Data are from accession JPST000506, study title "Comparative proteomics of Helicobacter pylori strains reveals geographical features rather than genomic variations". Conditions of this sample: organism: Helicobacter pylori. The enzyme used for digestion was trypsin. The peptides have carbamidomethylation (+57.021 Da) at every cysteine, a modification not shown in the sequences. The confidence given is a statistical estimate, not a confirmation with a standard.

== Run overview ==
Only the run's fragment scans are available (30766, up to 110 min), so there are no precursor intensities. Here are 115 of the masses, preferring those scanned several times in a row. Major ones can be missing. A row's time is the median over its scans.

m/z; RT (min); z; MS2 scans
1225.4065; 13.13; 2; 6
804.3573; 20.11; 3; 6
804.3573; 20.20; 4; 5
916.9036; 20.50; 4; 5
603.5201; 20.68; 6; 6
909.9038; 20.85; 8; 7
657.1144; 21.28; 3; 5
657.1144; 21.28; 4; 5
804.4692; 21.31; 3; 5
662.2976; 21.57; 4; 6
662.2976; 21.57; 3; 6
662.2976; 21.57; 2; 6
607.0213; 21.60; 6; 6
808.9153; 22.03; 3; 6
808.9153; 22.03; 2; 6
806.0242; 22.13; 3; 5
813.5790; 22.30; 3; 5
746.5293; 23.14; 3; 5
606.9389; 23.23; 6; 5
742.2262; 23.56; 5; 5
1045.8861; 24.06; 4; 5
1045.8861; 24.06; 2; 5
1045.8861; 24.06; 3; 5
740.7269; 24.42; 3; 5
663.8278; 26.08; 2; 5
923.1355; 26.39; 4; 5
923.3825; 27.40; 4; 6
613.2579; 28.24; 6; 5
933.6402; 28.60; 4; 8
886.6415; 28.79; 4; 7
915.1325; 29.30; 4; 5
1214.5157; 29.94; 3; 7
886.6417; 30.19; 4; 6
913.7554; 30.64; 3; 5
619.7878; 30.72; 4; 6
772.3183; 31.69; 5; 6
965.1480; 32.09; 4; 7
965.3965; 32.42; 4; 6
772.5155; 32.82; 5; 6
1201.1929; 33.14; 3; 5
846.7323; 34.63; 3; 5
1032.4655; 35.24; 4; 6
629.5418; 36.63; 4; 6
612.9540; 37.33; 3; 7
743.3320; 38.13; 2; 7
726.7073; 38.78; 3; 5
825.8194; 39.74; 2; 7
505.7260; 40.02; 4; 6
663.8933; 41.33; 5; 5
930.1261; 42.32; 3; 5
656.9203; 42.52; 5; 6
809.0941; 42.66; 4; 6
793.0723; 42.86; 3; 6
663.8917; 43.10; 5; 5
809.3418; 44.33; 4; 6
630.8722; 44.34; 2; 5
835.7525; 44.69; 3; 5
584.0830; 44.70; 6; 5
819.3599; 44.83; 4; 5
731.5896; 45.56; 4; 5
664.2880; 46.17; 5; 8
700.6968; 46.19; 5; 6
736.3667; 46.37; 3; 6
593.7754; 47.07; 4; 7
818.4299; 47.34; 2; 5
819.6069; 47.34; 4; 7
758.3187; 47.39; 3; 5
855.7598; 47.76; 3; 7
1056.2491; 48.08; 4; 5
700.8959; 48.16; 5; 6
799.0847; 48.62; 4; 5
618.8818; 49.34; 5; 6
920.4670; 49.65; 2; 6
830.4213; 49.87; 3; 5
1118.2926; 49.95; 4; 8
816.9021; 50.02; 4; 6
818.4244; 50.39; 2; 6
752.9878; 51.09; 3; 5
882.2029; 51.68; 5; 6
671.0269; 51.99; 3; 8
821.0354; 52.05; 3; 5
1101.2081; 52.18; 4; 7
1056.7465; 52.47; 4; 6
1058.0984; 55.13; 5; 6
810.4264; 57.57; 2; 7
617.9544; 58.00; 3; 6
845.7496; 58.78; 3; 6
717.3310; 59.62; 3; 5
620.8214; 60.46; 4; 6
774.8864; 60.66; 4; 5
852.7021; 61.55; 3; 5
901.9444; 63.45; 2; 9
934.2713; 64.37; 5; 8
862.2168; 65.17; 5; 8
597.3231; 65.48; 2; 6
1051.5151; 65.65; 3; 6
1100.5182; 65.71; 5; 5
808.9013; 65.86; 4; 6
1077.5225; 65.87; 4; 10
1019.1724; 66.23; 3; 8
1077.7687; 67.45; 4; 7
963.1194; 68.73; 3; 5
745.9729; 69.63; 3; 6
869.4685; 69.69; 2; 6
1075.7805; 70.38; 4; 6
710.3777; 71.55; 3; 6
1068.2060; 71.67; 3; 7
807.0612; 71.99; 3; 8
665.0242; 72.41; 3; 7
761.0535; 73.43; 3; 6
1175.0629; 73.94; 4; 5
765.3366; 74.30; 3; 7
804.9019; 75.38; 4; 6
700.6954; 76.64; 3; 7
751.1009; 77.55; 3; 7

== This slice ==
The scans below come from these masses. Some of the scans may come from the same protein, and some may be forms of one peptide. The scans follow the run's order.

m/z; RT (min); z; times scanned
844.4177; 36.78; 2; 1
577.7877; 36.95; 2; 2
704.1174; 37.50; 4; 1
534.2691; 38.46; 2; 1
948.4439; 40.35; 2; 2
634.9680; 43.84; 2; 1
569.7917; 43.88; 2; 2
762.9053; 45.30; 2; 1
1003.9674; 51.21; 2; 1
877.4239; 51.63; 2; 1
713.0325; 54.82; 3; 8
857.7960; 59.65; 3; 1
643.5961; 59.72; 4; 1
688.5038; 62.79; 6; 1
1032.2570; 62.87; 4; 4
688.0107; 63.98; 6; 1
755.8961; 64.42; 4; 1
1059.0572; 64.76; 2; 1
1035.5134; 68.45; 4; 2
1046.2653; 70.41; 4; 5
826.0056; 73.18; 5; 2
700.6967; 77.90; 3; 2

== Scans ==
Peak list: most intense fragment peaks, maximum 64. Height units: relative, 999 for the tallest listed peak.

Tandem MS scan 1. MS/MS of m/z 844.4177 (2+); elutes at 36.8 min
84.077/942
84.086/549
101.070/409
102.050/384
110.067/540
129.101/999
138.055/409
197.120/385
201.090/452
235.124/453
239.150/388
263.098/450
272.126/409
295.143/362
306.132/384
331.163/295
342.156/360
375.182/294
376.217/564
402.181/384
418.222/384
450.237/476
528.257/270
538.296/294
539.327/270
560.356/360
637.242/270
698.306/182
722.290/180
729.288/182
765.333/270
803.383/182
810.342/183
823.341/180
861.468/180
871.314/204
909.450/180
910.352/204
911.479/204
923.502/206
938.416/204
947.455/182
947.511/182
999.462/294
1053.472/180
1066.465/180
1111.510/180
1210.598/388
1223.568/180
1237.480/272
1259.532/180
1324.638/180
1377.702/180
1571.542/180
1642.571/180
Assignments: y3 +TQK = 376.217, y5 +AL = 560.356, y8 +YAE = 923.502, y11 +DTA = 1210.598, b3 +KSD = 331.163, b7 = 765.333, b9 +YA = 999.462, y1-H2O = 129.101, b13-H2O(2+) = 698.306, imm. Q = 101.070
Putative peptide: KSDFDTAYAEALTQK
Confidence: good, 90%
Other possibilities: none

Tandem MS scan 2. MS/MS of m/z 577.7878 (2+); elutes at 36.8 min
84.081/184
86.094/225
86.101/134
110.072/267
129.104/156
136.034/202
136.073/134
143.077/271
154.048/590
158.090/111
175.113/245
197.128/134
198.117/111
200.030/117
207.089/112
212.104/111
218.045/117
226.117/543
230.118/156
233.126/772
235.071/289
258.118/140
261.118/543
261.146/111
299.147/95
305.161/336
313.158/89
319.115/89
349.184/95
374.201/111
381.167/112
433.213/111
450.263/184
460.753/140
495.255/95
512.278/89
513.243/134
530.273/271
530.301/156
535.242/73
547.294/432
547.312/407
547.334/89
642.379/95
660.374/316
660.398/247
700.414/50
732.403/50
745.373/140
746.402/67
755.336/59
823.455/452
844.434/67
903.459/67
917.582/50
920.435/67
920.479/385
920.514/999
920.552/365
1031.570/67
Assignments: y1 +R = 175.113, y3 +QF = 450.263, y4 +P = 547.294, y5 +L = 660.374, y6 +Y = 823.455, y7 +P = 920.514, y7(2+) = 460.753, b2 +SM(+15.99) = 235.071, y1-NH3 = 158.090, y2-NH3 = 305.161, y3-NH3 = 433.213, y4-NH3 = 530.273, y7-NH3 = 903.459, PYL internal = 374.201, imm. L/I = 86.094, imm. Y = 136.073
Putative peptide: SM(+15.99)PYLPQFR
Confidence: firm, 99%
Other possibilities: none

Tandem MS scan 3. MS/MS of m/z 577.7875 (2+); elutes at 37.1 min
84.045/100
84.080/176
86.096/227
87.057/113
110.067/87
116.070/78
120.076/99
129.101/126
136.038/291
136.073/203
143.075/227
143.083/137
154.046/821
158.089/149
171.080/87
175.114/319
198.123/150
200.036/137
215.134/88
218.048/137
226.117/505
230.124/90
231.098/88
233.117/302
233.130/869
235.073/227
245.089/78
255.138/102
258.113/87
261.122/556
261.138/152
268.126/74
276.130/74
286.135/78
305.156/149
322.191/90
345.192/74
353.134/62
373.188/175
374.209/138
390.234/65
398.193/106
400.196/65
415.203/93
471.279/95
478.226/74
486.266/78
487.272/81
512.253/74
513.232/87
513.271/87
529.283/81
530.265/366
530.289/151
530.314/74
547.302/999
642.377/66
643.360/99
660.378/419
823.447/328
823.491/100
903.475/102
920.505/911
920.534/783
Same precursor as scan 2 and at about the same time. Shared peaks include that scan's b2, y1, y4, y5, y6 and y7.
Assignments: y1 +R = 175.114, y2 +F = 322.191, y4 +PQ = 547.302, y5 +L = 660.378, y6 +Y = 823.447, y7 +P = 920.505, b2 +SM(+15.99) = 235.073, y1-NH3 = 158.089, y2-NH3 = 305.156, y4-H2O = 529.283, y4-NH3 = 530.265, y5-NH3 = 643.360, y7-NH3 = 903.475, b2-CH4SO = 171.080, b3-CH4SO = 268.126, PQF internal = 373.188, PYL internal = 374.209, LPQF internal = 486.266, imm. Q-NH3 = 84.045, imm. L/I = 86.096, imm. Y = 136.073
Putative peptide: SM(+15.99)PYLPQFR
Confidence: firm, 99%
Other possibilities: none

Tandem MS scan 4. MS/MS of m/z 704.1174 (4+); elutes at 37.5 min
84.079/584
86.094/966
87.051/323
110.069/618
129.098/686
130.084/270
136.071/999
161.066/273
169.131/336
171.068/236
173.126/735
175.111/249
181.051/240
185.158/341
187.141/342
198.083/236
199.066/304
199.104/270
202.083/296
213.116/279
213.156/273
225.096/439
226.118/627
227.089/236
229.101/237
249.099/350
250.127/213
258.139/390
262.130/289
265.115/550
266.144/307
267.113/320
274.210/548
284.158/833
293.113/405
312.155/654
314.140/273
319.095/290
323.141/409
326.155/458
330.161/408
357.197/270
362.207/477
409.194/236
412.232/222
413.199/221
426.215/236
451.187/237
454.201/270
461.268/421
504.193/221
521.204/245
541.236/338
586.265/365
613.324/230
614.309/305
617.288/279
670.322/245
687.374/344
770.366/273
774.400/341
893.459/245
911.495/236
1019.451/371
Assignments: y3 +SQK = 362.207, y6 +PEV = 687.374, y7 +S = 774.400, y11(2+) = 614.309, b2 +YE = 293.113, b4 +NN = 521.204, y8-H2O = 893.459, SPE internal = 314.140, NNK internal = 357.197, PVSIDT internal = 613.324, imm. K-NH3 = 84.079
Putative peptide: YENNKPVSIDTIVISTQHSPEVSQK
Confidence: good, 90%
Other possibilities: none

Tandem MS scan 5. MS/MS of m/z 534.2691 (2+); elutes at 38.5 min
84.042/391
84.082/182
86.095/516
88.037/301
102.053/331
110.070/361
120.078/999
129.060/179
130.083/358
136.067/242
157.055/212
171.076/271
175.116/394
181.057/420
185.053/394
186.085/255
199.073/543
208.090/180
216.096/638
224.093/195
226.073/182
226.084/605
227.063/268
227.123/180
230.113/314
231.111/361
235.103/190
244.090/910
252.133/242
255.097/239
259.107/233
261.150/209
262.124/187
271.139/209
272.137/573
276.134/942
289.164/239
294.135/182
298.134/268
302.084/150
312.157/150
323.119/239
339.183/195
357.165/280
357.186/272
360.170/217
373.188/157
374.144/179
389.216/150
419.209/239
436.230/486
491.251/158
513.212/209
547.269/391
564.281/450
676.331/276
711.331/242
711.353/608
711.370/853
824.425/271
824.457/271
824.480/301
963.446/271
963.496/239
Assignments: y1 +R = 175.116, y2 +N = 289.164, y3 +F = 436.230, y4 +Q = 564.281, y5 +F = 711.353, y6 +L = 824.457, b2 +NE = 244.090, b3 +L = 357.186, y2-NH3 = 272.137, y3-NH3 = 419.209, y4-NH3 = 547.269, b2-H2O = 226.084, b2-NH3 = 227.063, a2 = 216.096, LFQ internal = 389.216, imm. E-H2O = 84.042, imm. L/I = 86.095, imm. E = 102.053, imm. F = 120.078
Putative peptide: NELFQFNR
Confidence: firm, 99%
Other possibilities: none

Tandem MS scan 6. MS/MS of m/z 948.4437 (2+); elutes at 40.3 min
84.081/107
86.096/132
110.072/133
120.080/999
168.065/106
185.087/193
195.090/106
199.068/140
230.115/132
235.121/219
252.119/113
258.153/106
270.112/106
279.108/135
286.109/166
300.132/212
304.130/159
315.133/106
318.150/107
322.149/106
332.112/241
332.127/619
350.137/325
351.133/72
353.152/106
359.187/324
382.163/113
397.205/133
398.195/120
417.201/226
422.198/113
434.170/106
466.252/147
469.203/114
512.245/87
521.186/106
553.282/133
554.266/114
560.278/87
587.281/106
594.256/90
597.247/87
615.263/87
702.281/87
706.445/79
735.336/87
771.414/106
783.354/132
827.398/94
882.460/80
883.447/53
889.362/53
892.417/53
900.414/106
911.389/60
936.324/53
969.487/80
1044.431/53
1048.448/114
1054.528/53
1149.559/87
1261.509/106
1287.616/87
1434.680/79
Assignments: y3 +PDK = 359.187, y5 +GH = 553.282, y7 +TE = 783.354, y8 +V = 882.460, y9 +S = 969.487, b3 +DSF = 350.137, b3-H2O = 332.127, a3 = 322.149, ESVT internal = 417.201, imm. K-NH3 = 84.081, imm. L/I = 86.096, imm. H = 110.072, imm. F = 120.080
Putative peptide: DSFLFTSESVTEGHPDK
Confidence: good, 90%
Other possibilities: none

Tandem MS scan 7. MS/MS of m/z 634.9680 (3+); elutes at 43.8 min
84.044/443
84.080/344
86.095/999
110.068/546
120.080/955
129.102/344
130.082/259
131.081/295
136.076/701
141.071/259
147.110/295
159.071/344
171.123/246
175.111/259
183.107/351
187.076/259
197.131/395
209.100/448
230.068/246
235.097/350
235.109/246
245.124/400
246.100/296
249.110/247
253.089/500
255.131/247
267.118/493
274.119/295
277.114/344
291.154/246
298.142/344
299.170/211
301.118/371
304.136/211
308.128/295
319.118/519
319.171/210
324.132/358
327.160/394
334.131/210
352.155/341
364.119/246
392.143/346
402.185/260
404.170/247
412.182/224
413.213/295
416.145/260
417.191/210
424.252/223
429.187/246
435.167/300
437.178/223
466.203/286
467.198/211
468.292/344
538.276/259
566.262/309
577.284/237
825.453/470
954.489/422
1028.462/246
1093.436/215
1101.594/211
Assignments: y1 +K = 147.110, y4 +HAI = 468.292, y7 +LED = 825.453, y7(2+) = 413.213, y8 +E = 954.489, y9 +F = 1101.594, b2 +DA = 187.076, b3 +N = 301.118, b4 +D = 416.145, y1-H2O = 129.102, y1-NH3 = 130.082, a2 = 159.071, DHA internal = 324.132, DFE internal = 392.143, imm. E-H2O = 84.044, imm. K-NH3 = 84.080, imm. L/I = 86.095, imm. F = 120.080
Putative peptide: DANDLSADFELEDHAIK
Confidence: firm, 99%
Other possibilities: none

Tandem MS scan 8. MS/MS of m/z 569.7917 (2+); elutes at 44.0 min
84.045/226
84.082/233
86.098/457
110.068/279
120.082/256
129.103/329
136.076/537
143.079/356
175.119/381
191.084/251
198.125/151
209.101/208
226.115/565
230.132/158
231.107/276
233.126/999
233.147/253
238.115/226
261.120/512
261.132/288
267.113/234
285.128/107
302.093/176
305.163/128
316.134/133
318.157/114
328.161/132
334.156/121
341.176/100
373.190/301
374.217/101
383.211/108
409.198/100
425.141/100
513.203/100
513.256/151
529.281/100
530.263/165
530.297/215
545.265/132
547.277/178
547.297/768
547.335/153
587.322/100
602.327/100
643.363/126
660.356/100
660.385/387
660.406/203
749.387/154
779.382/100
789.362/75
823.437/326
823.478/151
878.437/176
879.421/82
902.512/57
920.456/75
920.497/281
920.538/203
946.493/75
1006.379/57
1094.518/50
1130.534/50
Compared with scan 3, the neutral mass is about 15.99 Da lighter. Recurring here: that scan's y1, y4, y5, y6 and y7.
Assignments: y1 +R = 175.119, y4 +PQF = 547.297, y5 +L = 660.385, y6 +Y = 823.437, y7 +P = 920.497, b3 +SMP = 316.134, y2-NH3 = 305.163, y4-H2O = 529.281, y4-NH3 = 530.263, y5-NH3 = 643.363, a2 = 191.084, PQF internal = 373.190, imm. Q-NH3 = 84.045, imm. L/I = 86.098, imm. F = 120.082, imm. Y = 136.076
Putative peptide: SMPYLPQFR
Confidence: firm, 99%
Other possibilities: none

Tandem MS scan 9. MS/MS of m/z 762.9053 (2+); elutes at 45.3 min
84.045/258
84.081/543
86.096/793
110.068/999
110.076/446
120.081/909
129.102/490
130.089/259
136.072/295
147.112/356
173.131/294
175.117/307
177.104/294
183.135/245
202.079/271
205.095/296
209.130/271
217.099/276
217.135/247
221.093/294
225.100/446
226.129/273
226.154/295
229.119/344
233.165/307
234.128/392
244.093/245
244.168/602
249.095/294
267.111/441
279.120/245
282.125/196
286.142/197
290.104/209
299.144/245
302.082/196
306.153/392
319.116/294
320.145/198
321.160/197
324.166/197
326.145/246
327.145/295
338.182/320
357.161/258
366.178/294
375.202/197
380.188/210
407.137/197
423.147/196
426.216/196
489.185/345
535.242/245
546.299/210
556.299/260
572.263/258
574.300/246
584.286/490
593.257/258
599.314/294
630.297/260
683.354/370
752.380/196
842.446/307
Assignments: y1 +K = 147.112, y2 +P = 244.168, y7 = 842.446, b2 +GF = 205.095, b5 +LEH = 584.286, b6 +V = 683.354, y1-H2O = 129.102, y1-NH3 = 130.089, y2-H2O = 226.154, b7-H2O = 752.380, a2 = 177.104, HVS-H2O internal = 306.153, HVS internal = 324.166, SHL internal = 338.182, EHV internal = 366.178, LFN internal = 375.202, LEH internal = 380.188, imm. E-H2O = 84.045, imm. K-NH3 = 84.081, imm. L/I = 86.096, imm. F = 120.081
Putative peptide: GFLEHVSHLFNPK
Confidence: good, 90%
Other possibilities: none

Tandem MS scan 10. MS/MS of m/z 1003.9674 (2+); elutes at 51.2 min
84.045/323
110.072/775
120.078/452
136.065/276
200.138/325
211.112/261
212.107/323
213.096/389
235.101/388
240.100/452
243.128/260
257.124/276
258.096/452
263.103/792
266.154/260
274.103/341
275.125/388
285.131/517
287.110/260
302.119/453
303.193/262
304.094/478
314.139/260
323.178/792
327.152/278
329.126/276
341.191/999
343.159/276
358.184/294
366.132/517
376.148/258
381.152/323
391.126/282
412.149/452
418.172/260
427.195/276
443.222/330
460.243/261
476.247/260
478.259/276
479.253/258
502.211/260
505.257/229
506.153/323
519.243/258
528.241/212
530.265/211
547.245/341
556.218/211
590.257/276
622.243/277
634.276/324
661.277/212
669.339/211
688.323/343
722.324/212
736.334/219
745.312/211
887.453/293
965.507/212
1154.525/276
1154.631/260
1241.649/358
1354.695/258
Assignments: y3 +HGK = 341.191, y4 +H = 478.259, y12 = 1354.695, b4 = 391.126, b5 +D = 506.153, y3-H2O = 323.178, y4-H2O = 460.243, y6-H2O = 722.324, y12-NH3(2+) = 669.339, imm. H = 110.072, imm. F = 120.078
Putative peptide: DSMGDFLSPVAFDFHHGK
Confidence: good, 90%
Other possibilities: none

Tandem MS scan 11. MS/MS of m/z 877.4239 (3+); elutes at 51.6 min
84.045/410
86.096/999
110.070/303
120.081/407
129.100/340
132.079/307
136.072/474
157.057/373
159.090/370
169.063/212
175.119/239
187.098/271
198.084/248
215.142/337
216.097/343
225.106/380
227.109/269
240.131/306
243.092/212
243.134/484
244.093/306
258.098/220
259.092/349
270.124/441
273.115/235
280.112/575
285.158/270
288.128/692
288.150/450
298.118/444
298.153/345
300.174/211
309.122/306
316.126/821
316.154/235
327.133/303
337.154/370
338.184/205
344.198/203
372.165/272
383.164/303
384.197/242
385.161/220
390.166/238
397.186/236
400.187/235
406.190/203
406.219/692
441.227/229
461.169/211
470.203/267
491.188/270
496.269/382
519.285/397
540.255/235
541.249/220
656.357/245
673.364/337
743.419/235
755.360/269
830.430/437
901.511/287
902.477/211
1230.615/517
Assignments: y3 +CVK = 406.219, y4 +L = 519.285, y5 +H = 656.357, y7 +SS = 830.430, y11 = 1230.615, b2 +EW = 316.126, y1-H2O = 129.100, b2-H2O = 298.118, b4-H2O = 540.255, a2 = 288.128, DGA internal = 244.093, SQG internal = 273.115, QGV internal = 285.158, VSE internal = 316.154, SHL internal = 338.184, ASSH internal = 383.164, QGVD internal = 400.187, imm. E-H2O = 84.045, imm. L/I = 86.096, imm. H = 110.070, imm. W = 159.090
Putative peptide: EWIEESQGVDGAVSEIASSHLCVK
Confidence: good, 90%
Other possibilities: none

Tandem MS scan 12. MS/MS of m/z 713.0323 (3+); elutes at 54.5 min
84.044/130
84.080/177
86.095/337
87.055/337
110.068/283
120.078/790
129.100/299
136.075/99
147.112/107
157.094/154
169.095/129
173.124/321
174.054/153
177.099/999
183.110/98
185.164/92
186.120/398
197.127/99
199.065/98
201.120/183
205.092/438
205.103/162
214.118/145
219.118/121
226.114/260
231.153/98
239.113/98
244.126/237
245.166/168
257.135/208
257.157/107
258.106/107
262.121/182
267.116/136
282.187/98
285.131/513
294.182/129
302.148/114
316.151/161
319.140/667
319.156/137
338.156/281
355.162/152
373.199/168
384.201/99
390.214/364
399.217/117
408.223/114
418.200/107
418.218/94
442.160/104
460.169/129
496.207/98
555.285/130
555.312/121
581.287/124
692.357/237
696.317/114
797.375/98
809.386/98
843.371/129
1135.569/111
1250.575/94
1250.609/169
Assignments: no assignments
Putative peptide: none found

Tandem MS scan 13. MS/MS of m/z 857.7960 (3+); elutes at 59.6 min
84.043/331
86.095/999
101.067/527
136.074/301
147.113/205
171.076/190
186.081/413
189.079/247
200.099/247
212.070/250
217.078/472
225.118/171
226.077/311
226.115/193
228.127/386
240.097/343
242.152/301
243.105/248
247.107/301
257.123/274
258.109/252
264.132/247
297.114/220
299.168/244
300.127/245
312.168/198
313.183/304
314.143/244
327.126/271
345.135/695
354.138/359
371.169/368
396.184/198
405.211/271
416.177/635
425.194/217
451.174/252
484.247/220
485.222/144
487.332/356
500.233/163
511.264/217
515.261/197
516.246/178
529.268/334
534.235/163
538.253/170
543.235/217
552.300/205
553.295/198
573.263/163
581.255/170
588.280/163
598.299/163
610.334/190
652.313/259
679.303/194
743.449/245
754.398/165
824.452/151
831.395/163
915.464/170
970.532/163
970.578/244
Assignments: y1 +K = 147.113, y4 +NLL = 487.332, y7 +NAA = 743.449, y9 +LN = 970.578, b2 +SE = 217.078, b3 +Q = 345.135, b4 +A = 416.177, b5 +I = 529.268, b3-H2O = 327.126, b5-H2O = 511.264, b8-H2O = 915.464, NAA internal = 257.123, LQG internal = 299.168, NNA internal = 300.127, QAI internal = 313.183, QGQ internal = 314.143, QQN internal = 371.169, IQY internal = 405.211, QQNI internal = 484.247, imm. E-H2O = 84.043, imm. L/I = 86.095, imm. Y = 136.074
Putative peptide: SEQAIQYLQGQQNILNNAANLLK
Confidence: good, 85%
Other possibilities: none

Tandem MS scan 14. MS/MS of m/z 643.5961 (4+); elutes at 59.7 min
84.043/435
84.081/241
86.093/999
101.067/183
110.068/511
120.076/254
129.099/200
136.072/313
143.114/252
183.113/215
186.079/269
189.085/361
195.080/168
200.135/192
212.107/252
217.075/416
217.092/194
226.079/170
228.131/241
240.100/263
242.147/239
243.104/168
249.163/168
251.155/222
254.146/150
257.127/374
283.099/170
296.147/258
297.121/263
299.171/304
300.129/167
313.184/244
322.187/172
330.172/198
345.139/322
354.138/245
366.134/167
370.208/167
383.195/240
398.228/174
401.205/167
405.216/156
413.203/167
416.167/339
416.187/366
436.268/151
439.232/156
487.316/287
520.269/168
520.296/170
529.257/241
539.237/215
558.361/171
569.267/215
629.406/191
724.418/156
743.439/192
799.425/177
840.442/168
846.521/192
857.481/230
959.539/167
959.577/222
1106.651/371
Same neutral mass as scan 13, in a different charge state and at about the same time. The peaks in common include scan 13's b2, b3, b4, b5 and y7.
Assignments: y4 = 487.316, y5 +A = 558.361, y6 +A = 629.406, y7 +N = 743.439, y8 +N = 857.481, b2 +SE = 217.075, b3 +Q = 345.139, b4 +A = 416.187, b5 +I = 529.257, y1-H2O = 129.099, y8-NH3 = 840.442, a2 = 189.085, imm. E-H2O = 84.043, imm. K-NH3 = 84.081
Putative peptide: SEQAIQYLQGQQNILNNAANLLK
Confidence: good, 90%
Other possibilities: none

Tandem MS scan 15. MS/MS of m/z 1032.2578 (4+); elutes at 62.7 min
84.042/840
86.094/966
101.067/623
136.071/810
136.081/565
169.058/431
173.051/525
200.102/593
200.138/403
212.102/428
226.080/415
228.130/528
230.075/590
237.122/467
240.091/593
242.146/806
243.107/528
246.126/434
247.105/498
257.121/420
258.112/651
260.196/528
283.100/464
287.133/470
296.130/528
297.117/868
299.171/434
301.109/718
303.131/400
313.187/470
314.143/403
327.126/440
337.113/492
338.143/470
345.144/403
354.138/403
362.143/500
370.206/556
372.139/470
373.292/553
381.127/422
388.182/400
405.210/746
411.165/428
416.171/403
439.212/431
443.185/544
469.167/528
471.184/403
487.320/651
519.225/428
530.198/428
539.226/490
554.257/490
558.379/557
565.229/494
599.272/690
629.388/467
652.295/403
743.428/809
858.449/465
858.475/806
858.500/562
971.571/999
Assignments: y2 +LK = 260.196, y3 +L = 373.292, y4 +N = 487.320, y5 +A = 558.379, y6 +A = 629.388, y7 +N = 743.428, b2 +DG = 173.051, b6-H2O = 471.184, imm. Q-NH3 = 84.042, imm. L/I = 86.094, imm. Q = 101.067
Putative peptide: DGTSGASGATGSNGQTYSQNAIQYLQDQQNILNNAANLLK
Confidence: tentative, 60%
Other possibilities: none

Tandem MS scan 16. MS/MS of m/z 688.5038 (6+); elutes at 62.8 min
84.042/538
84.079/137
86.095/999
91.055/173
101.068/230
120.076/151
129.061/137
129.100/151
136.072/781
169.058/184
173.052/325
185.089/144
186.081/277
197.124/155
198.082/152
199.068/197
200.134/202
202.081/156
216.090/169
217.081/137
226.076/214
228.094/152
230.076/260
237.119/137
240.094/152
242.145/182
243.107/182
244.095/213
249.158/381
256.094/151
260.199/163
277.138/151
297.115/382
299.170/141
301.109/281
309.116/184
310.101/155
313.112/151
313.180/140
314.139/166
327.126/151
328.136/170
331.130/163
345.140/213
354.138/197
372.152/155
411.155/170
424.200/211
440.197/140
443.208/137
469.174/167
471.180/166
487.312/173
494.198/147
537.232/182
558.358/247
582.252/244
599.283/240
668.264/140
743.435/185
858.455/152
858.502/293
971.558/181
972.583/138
Assignments: y2 +LK = 260.199, y4 +NL = 487.312, y5 +A = 558.358, y7 +NA = 743.435, b2 +DG = 173.052, y1-H2O = 129.100, b3-H2O = 256.094, b6-H2O = 471.180, imm. Q-NH3 = 84.042, imm. K-NH3 = 84.079, imm. L/I = 86.095, imm. Q = 101.068, imm. Y = 136.072
Putative peptide: DGTSGASGATGSNGQTYSQNAIQYLQDQQNILNNAANLLK
Confidence: tentative, 60%
Other possibilities: none

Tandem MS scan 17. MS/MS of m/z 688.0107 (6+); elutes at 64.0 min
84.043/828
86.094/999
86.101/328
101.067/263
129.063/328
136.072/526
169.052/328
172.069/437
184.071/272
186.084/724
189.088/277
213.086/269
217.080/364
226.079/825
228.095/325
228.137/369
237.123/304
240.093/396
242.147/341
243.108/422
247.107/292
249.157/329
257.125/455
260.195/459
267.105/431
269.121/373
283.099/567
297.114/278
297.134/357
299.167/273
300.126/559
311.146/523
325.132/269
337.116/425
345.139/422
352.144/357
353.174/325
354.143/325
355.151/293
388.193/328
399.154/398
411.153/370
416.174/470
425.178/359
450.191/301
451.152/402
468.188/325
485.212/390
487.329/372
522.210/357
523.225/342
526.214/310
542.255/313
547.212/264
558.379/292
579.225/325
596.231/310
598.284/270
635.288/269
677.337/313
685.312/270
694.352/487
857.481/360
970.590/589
Assignments: y2 +LK = 260.195, y4 +NL = 487.329, y5 +A = 558.379, y8 +NNA = 857.481, y9 +L = 970.590, b2 +NG = 172.069, b5-H2O = 399.154, b9-H2O = 685.312, imm. E-H2O = 84.043, imm. L/I = 86.094
Putative peptide: NGTSGASGATGQNGQTYSEQAIQYLQGQQNILNNAANLLK
Confidence: tentative, 50%
Other possibilities: NGASGTSGATGQNGQTYSQQAIQYLQGQQNILNNAANLLK isolated at M+1 (speculative, 5%)
Different peptides fit this precursor.

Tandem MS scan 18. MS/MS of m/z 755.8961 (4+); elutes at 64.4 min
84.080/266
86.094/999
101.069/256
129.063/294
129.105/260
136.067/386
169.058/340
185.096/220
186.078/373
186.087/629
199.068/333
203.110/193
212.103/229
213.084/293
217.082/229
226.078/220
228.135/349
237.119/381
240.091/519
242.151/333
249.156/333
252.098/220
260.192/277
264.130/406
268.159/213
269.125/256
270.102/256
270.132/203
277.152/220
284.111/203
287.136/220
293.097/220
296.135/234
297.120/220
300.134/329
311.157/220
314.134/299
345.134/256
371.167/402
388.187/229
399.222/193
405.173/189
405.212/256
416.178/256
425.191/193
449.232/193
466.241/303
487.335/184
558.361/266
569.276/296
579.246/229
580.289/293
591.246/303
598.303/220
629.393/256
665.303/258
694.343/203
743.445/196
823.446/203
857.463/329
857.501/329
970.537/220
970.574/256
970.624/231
Relative to scan 13, this peptide measures about 449.19 Da heavier. Recurring here: that scan's y4, y7 and y9.
Assignments: y2 +LK = 260.192, y4 +NL = 487.335, y5 +A = 558.361, y6 +A = 629.393, y7 +N = 743.445, y8 +N = 857.501, y9 +L = 970.574, b2 +GQ = 186.087, b3 +T = 287.136, y1-H2O = 129.105, b2-NH3 = 169.058, b3-H2O = 269.125, b3-NH3 = 270.102, NNA internal = 300.134, QQN internal = 371.167, IQY internal = 405.212, SEQA internal = 416.178, imm. K-NH3 = 84.080, imm. L/I = 86.094, imm. Q = 101.069
Putative peptide: GQTYSEQAIQYLQGQQNILNNAANLLK
Confidence: good, 90%
Other possibilities: none

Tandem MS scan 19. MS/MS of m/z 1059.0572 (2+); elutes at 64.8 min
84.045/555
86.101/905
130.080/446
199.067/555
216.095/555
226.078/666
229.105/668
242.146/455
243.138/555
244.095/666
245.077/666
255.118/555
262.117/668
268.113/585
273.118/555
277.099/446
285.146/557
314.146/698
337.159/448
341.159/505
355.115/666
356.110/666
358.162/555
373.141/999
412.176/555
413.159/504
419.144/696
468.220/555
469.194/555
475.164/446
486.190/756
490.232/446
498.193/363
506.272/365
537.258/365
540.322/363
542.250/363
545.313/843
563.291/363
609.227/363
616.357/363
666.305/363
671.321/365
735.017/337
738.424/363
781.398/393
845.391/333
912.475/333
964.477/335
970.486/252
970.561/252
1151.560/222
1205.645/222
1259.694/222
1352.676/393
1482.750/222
Assignments: y5 = 545.313, y6 +A = 616.357, y12 = 1205.645, b2 +QD = 244.095, b3 +E = 373.141, b8 = 912.475, b3-NH3 = 356.110, b4-H2O = 468.220, b4-NH3 = 469.194, NSA internal = 273.118, DEL internal = 358.162, imm. E-H2O = 84.045
Putative peptide: QDELLLEAFNSAVAANIGNK
Confidence: good, 90%
Other possibilities: none

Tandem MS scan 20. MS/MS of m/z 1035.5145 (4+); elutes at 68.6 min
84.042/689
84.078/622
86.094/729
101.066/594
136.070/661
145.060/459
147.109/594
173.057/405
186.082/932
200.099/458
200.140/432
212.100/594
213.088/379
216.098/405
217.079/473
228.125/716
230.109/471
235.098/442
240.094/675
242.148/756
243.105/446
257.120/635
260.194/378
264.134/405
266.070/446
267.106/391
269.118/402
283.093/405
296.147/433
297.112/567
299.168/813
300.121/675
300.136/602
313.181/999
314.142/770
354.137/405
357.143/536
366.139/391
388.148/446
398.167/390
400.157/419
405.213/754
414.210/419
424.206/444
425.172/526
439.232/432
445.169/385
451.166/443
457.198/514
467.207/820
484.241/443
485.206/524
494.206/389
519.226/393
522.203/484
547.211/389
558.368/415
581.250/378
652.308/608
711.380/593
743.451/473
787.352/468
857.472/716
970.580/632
Assignments: y1 +K = 147.109, y2 +L = 260.194, y5 +ANL = 558.368, y7 +NA = 743.451, y8 +N = 857.472, y9 +L = 970.580, b3 +NGA = 243.105, imm. Q-NH3 = 84.042, imm. K-NH3 = 84.078, imm. L/I = 86.094
Putative peptide: NGASGTSDATGQNGQTYSQSAIQYLQGQQNILNNAANLLK
Confidence: tentative, 60%
Other possibilities: none

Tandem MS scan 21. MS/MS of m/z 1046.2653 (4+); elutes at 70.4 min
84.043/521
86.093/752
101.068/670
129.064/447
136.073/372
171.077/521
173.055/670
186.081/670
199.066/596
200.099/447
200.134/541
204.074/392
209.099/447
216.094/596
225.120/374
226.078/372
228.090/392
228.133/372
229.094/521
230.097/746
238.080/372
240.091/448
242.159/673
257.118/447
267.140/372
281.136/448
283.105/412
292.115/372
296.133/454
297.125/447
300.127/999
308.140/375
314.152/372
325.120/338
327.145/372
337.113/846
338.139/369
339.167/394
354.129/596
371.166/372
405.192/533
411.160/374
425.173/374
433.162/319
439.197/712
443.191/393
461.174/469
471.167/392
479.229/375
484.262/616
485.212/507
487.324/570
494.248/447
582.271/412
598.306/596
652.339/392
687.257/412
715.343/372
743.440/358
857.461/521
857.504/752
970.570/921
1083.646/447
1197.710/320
Assignments: y4 = 487.324, y7 +NAA = 743.440, y8 +N = 857.504, y9 +L = 970.570, y10 +I = 1083.646, y11 +N = 1197.710, imm. Q-NH3 = 84.043, imm. Y = 136.073
Putative peptide: NGTTIASGATGSDGQTYSTQAIQYLQNQQNILNNAANLLK
Confidence: tentative, 60%
Other possibilities: none

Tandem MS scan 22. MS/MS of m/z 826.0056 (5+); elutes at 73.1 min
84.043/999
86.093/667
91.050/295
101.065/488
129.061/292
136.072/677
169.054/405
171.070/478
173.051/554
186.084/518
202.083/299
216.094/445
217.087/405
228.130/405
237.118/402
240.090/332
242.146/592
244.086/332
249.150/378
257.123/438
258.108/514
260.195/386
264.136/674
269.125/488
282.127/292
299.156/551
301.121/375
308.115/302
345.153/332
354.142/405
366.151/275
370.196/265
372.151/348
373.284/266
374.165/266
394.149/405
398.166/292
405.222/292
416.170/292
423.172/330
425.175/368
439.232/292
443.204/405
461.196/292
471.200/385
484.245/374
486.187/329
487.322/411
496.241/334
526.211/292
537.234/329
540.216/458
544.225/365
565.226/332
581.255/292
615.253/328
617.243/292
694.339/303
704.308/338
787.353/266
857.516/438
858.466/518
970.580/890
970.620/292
Assignments: y2 +LK = 260.195, y3 +L = 373.284, y4 +N = 487.322, y8 = 857.516, y9 +L = 970.580, b2 +DG = 173.051, b9 = 704.308, b6-H2O = 471.200, b8-H2O = 615.253, b10-H2O = 787.353, imm. Q-NH3 = 84.043
Putative peptide: DGTSGASGATGSNGQTYSQNAIQYLQDQQNILNNAANLLK
Confidence: tentative, 60%
Other possibilities: none

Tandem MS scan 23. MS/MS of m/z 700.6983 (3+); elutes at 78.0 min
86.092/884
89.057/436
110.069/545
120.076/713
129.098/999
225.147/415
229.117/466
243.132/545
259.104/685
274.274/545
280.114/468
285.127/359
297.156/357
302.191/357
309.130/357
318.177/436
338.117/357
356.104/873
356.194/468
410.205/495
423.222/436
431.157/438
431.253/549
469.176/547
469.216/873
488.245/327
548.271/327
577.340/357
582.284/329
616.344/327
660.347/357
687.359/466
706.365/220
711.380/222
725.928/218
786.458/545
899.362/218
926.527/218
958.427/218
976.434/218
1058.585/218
Assignments: y3 +GNK = 318.177, y4 +I = 431.253, y6 +AN = 616.344, y7 +A = 687.359, y8 +V = 786.458, y11 +NSA = 1058.585, b3 +(-17.03)-QDE = 356.104, b4 +L = 469.176, b5 +L = 582.284, y10-H2O = 926.527, VAAN internal = 356.194
Putative peptide: (-17.03)-QDELLLEAFNSAVAANIGNK
Confidence: good, 90%
Other possibilities: none

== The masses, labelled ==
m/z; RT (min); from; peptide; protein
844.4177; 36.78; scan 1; KSDFDTAYAEALTQK; ccoO
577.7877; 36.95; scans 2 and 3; SM(+15.99)PYLPQFR; alpA
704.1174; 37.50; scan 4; YENNKPVSIDTIVISTQHSPEVSQK; metK
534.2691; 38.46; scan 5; NELFQFNR; a variant or close relative of ureH
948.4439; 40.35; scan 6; DSFLFTSESVTEGHPDK; metK
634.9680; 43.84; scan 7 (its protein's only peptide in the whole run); DANDLSADFELEDHAIK; rimP (rests on one peptide)
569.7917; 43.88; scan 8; SMPYLPQFR; alpA
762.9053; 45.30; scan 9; GFLEHVSHLFNPK; yidC
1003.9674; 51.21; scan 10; DSMGDFLSPVAFDFHHGK; sodB
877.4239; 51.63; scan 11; EWIEESQGVDGAVSEIASSHLCVK; a variant or close relative of ureH
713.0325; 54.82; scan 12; unknown; -
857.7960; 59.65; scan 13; SEQAIQYLQGQQNILNNAANLLK; a variant or close relative of alpA
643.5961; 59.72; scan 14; SEQAIQYLQGQQNILNNAANLLK; a variant or close relative of alpA
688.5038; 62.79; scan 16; DGTSGASGATGSNGQTYSQNAIQYLQDQQNILNNAANLLK (uncertain); a variant or close relative of alpA, if the peptide is right
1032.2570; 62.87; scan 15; DGTSGASGATGSNGQTYSQNAIQYLQDQQNILNNAANLLK (uncertain); a variant or close relative of alpA, if the peptide is right
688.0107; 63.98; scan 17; NGTSGASGATGQNGQTYSEQAIQYLQGQQNILNNAANLLK (uncertain); a variant or close relative of alpA, if the peptide is right
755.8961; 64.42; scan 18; GQTYSEQAIQYLQGQQNILNNAANLLK; a variant or close relative of alpA
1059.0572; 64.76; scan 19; QDELLLEAFNSAVAANIGNK; alpA
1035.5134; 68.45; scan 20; NGASGTSDATGQNGQTYSQSAIQYLQGQQNILNNAANLLK (uncertain); alpA, if the peptide is right
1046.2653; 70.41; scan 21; NGTTIASGATGSDGQTYSTQAIQYLQNQQNILNNAANLLK (uncertain); a variant or close relative of alpA, if the peptide is right
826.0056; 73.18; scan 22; DGTSGASGATGSNGQTYSQNAIQYLQDQQNILNNAANLLK (uncertain); a variant or close relative of alpA, if the peptide is right
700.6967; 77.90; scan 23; (-17.03)-QDELLLEAFNSAVAANIGNK; alpA

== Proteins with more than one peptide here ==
- Scans 2, 3, 8, 13, 14, 18, 19 and 23: 4 peptides of Adhesin (alpA, A0PAQ8) or of its close relatives. Scans 15, 16, 17, 20, 21 and 22 may belong here too.
- Scans 4 and 6: 2 peptides of S-adenosylmethionine synthase (metK, P56460). These scans cover residues 3-19 and 173-197 of its 385 residues.
- Scans 5 and 11: 2 peptides of Urease accessory protein UreH (ureH, Q09067) or of its close relatives.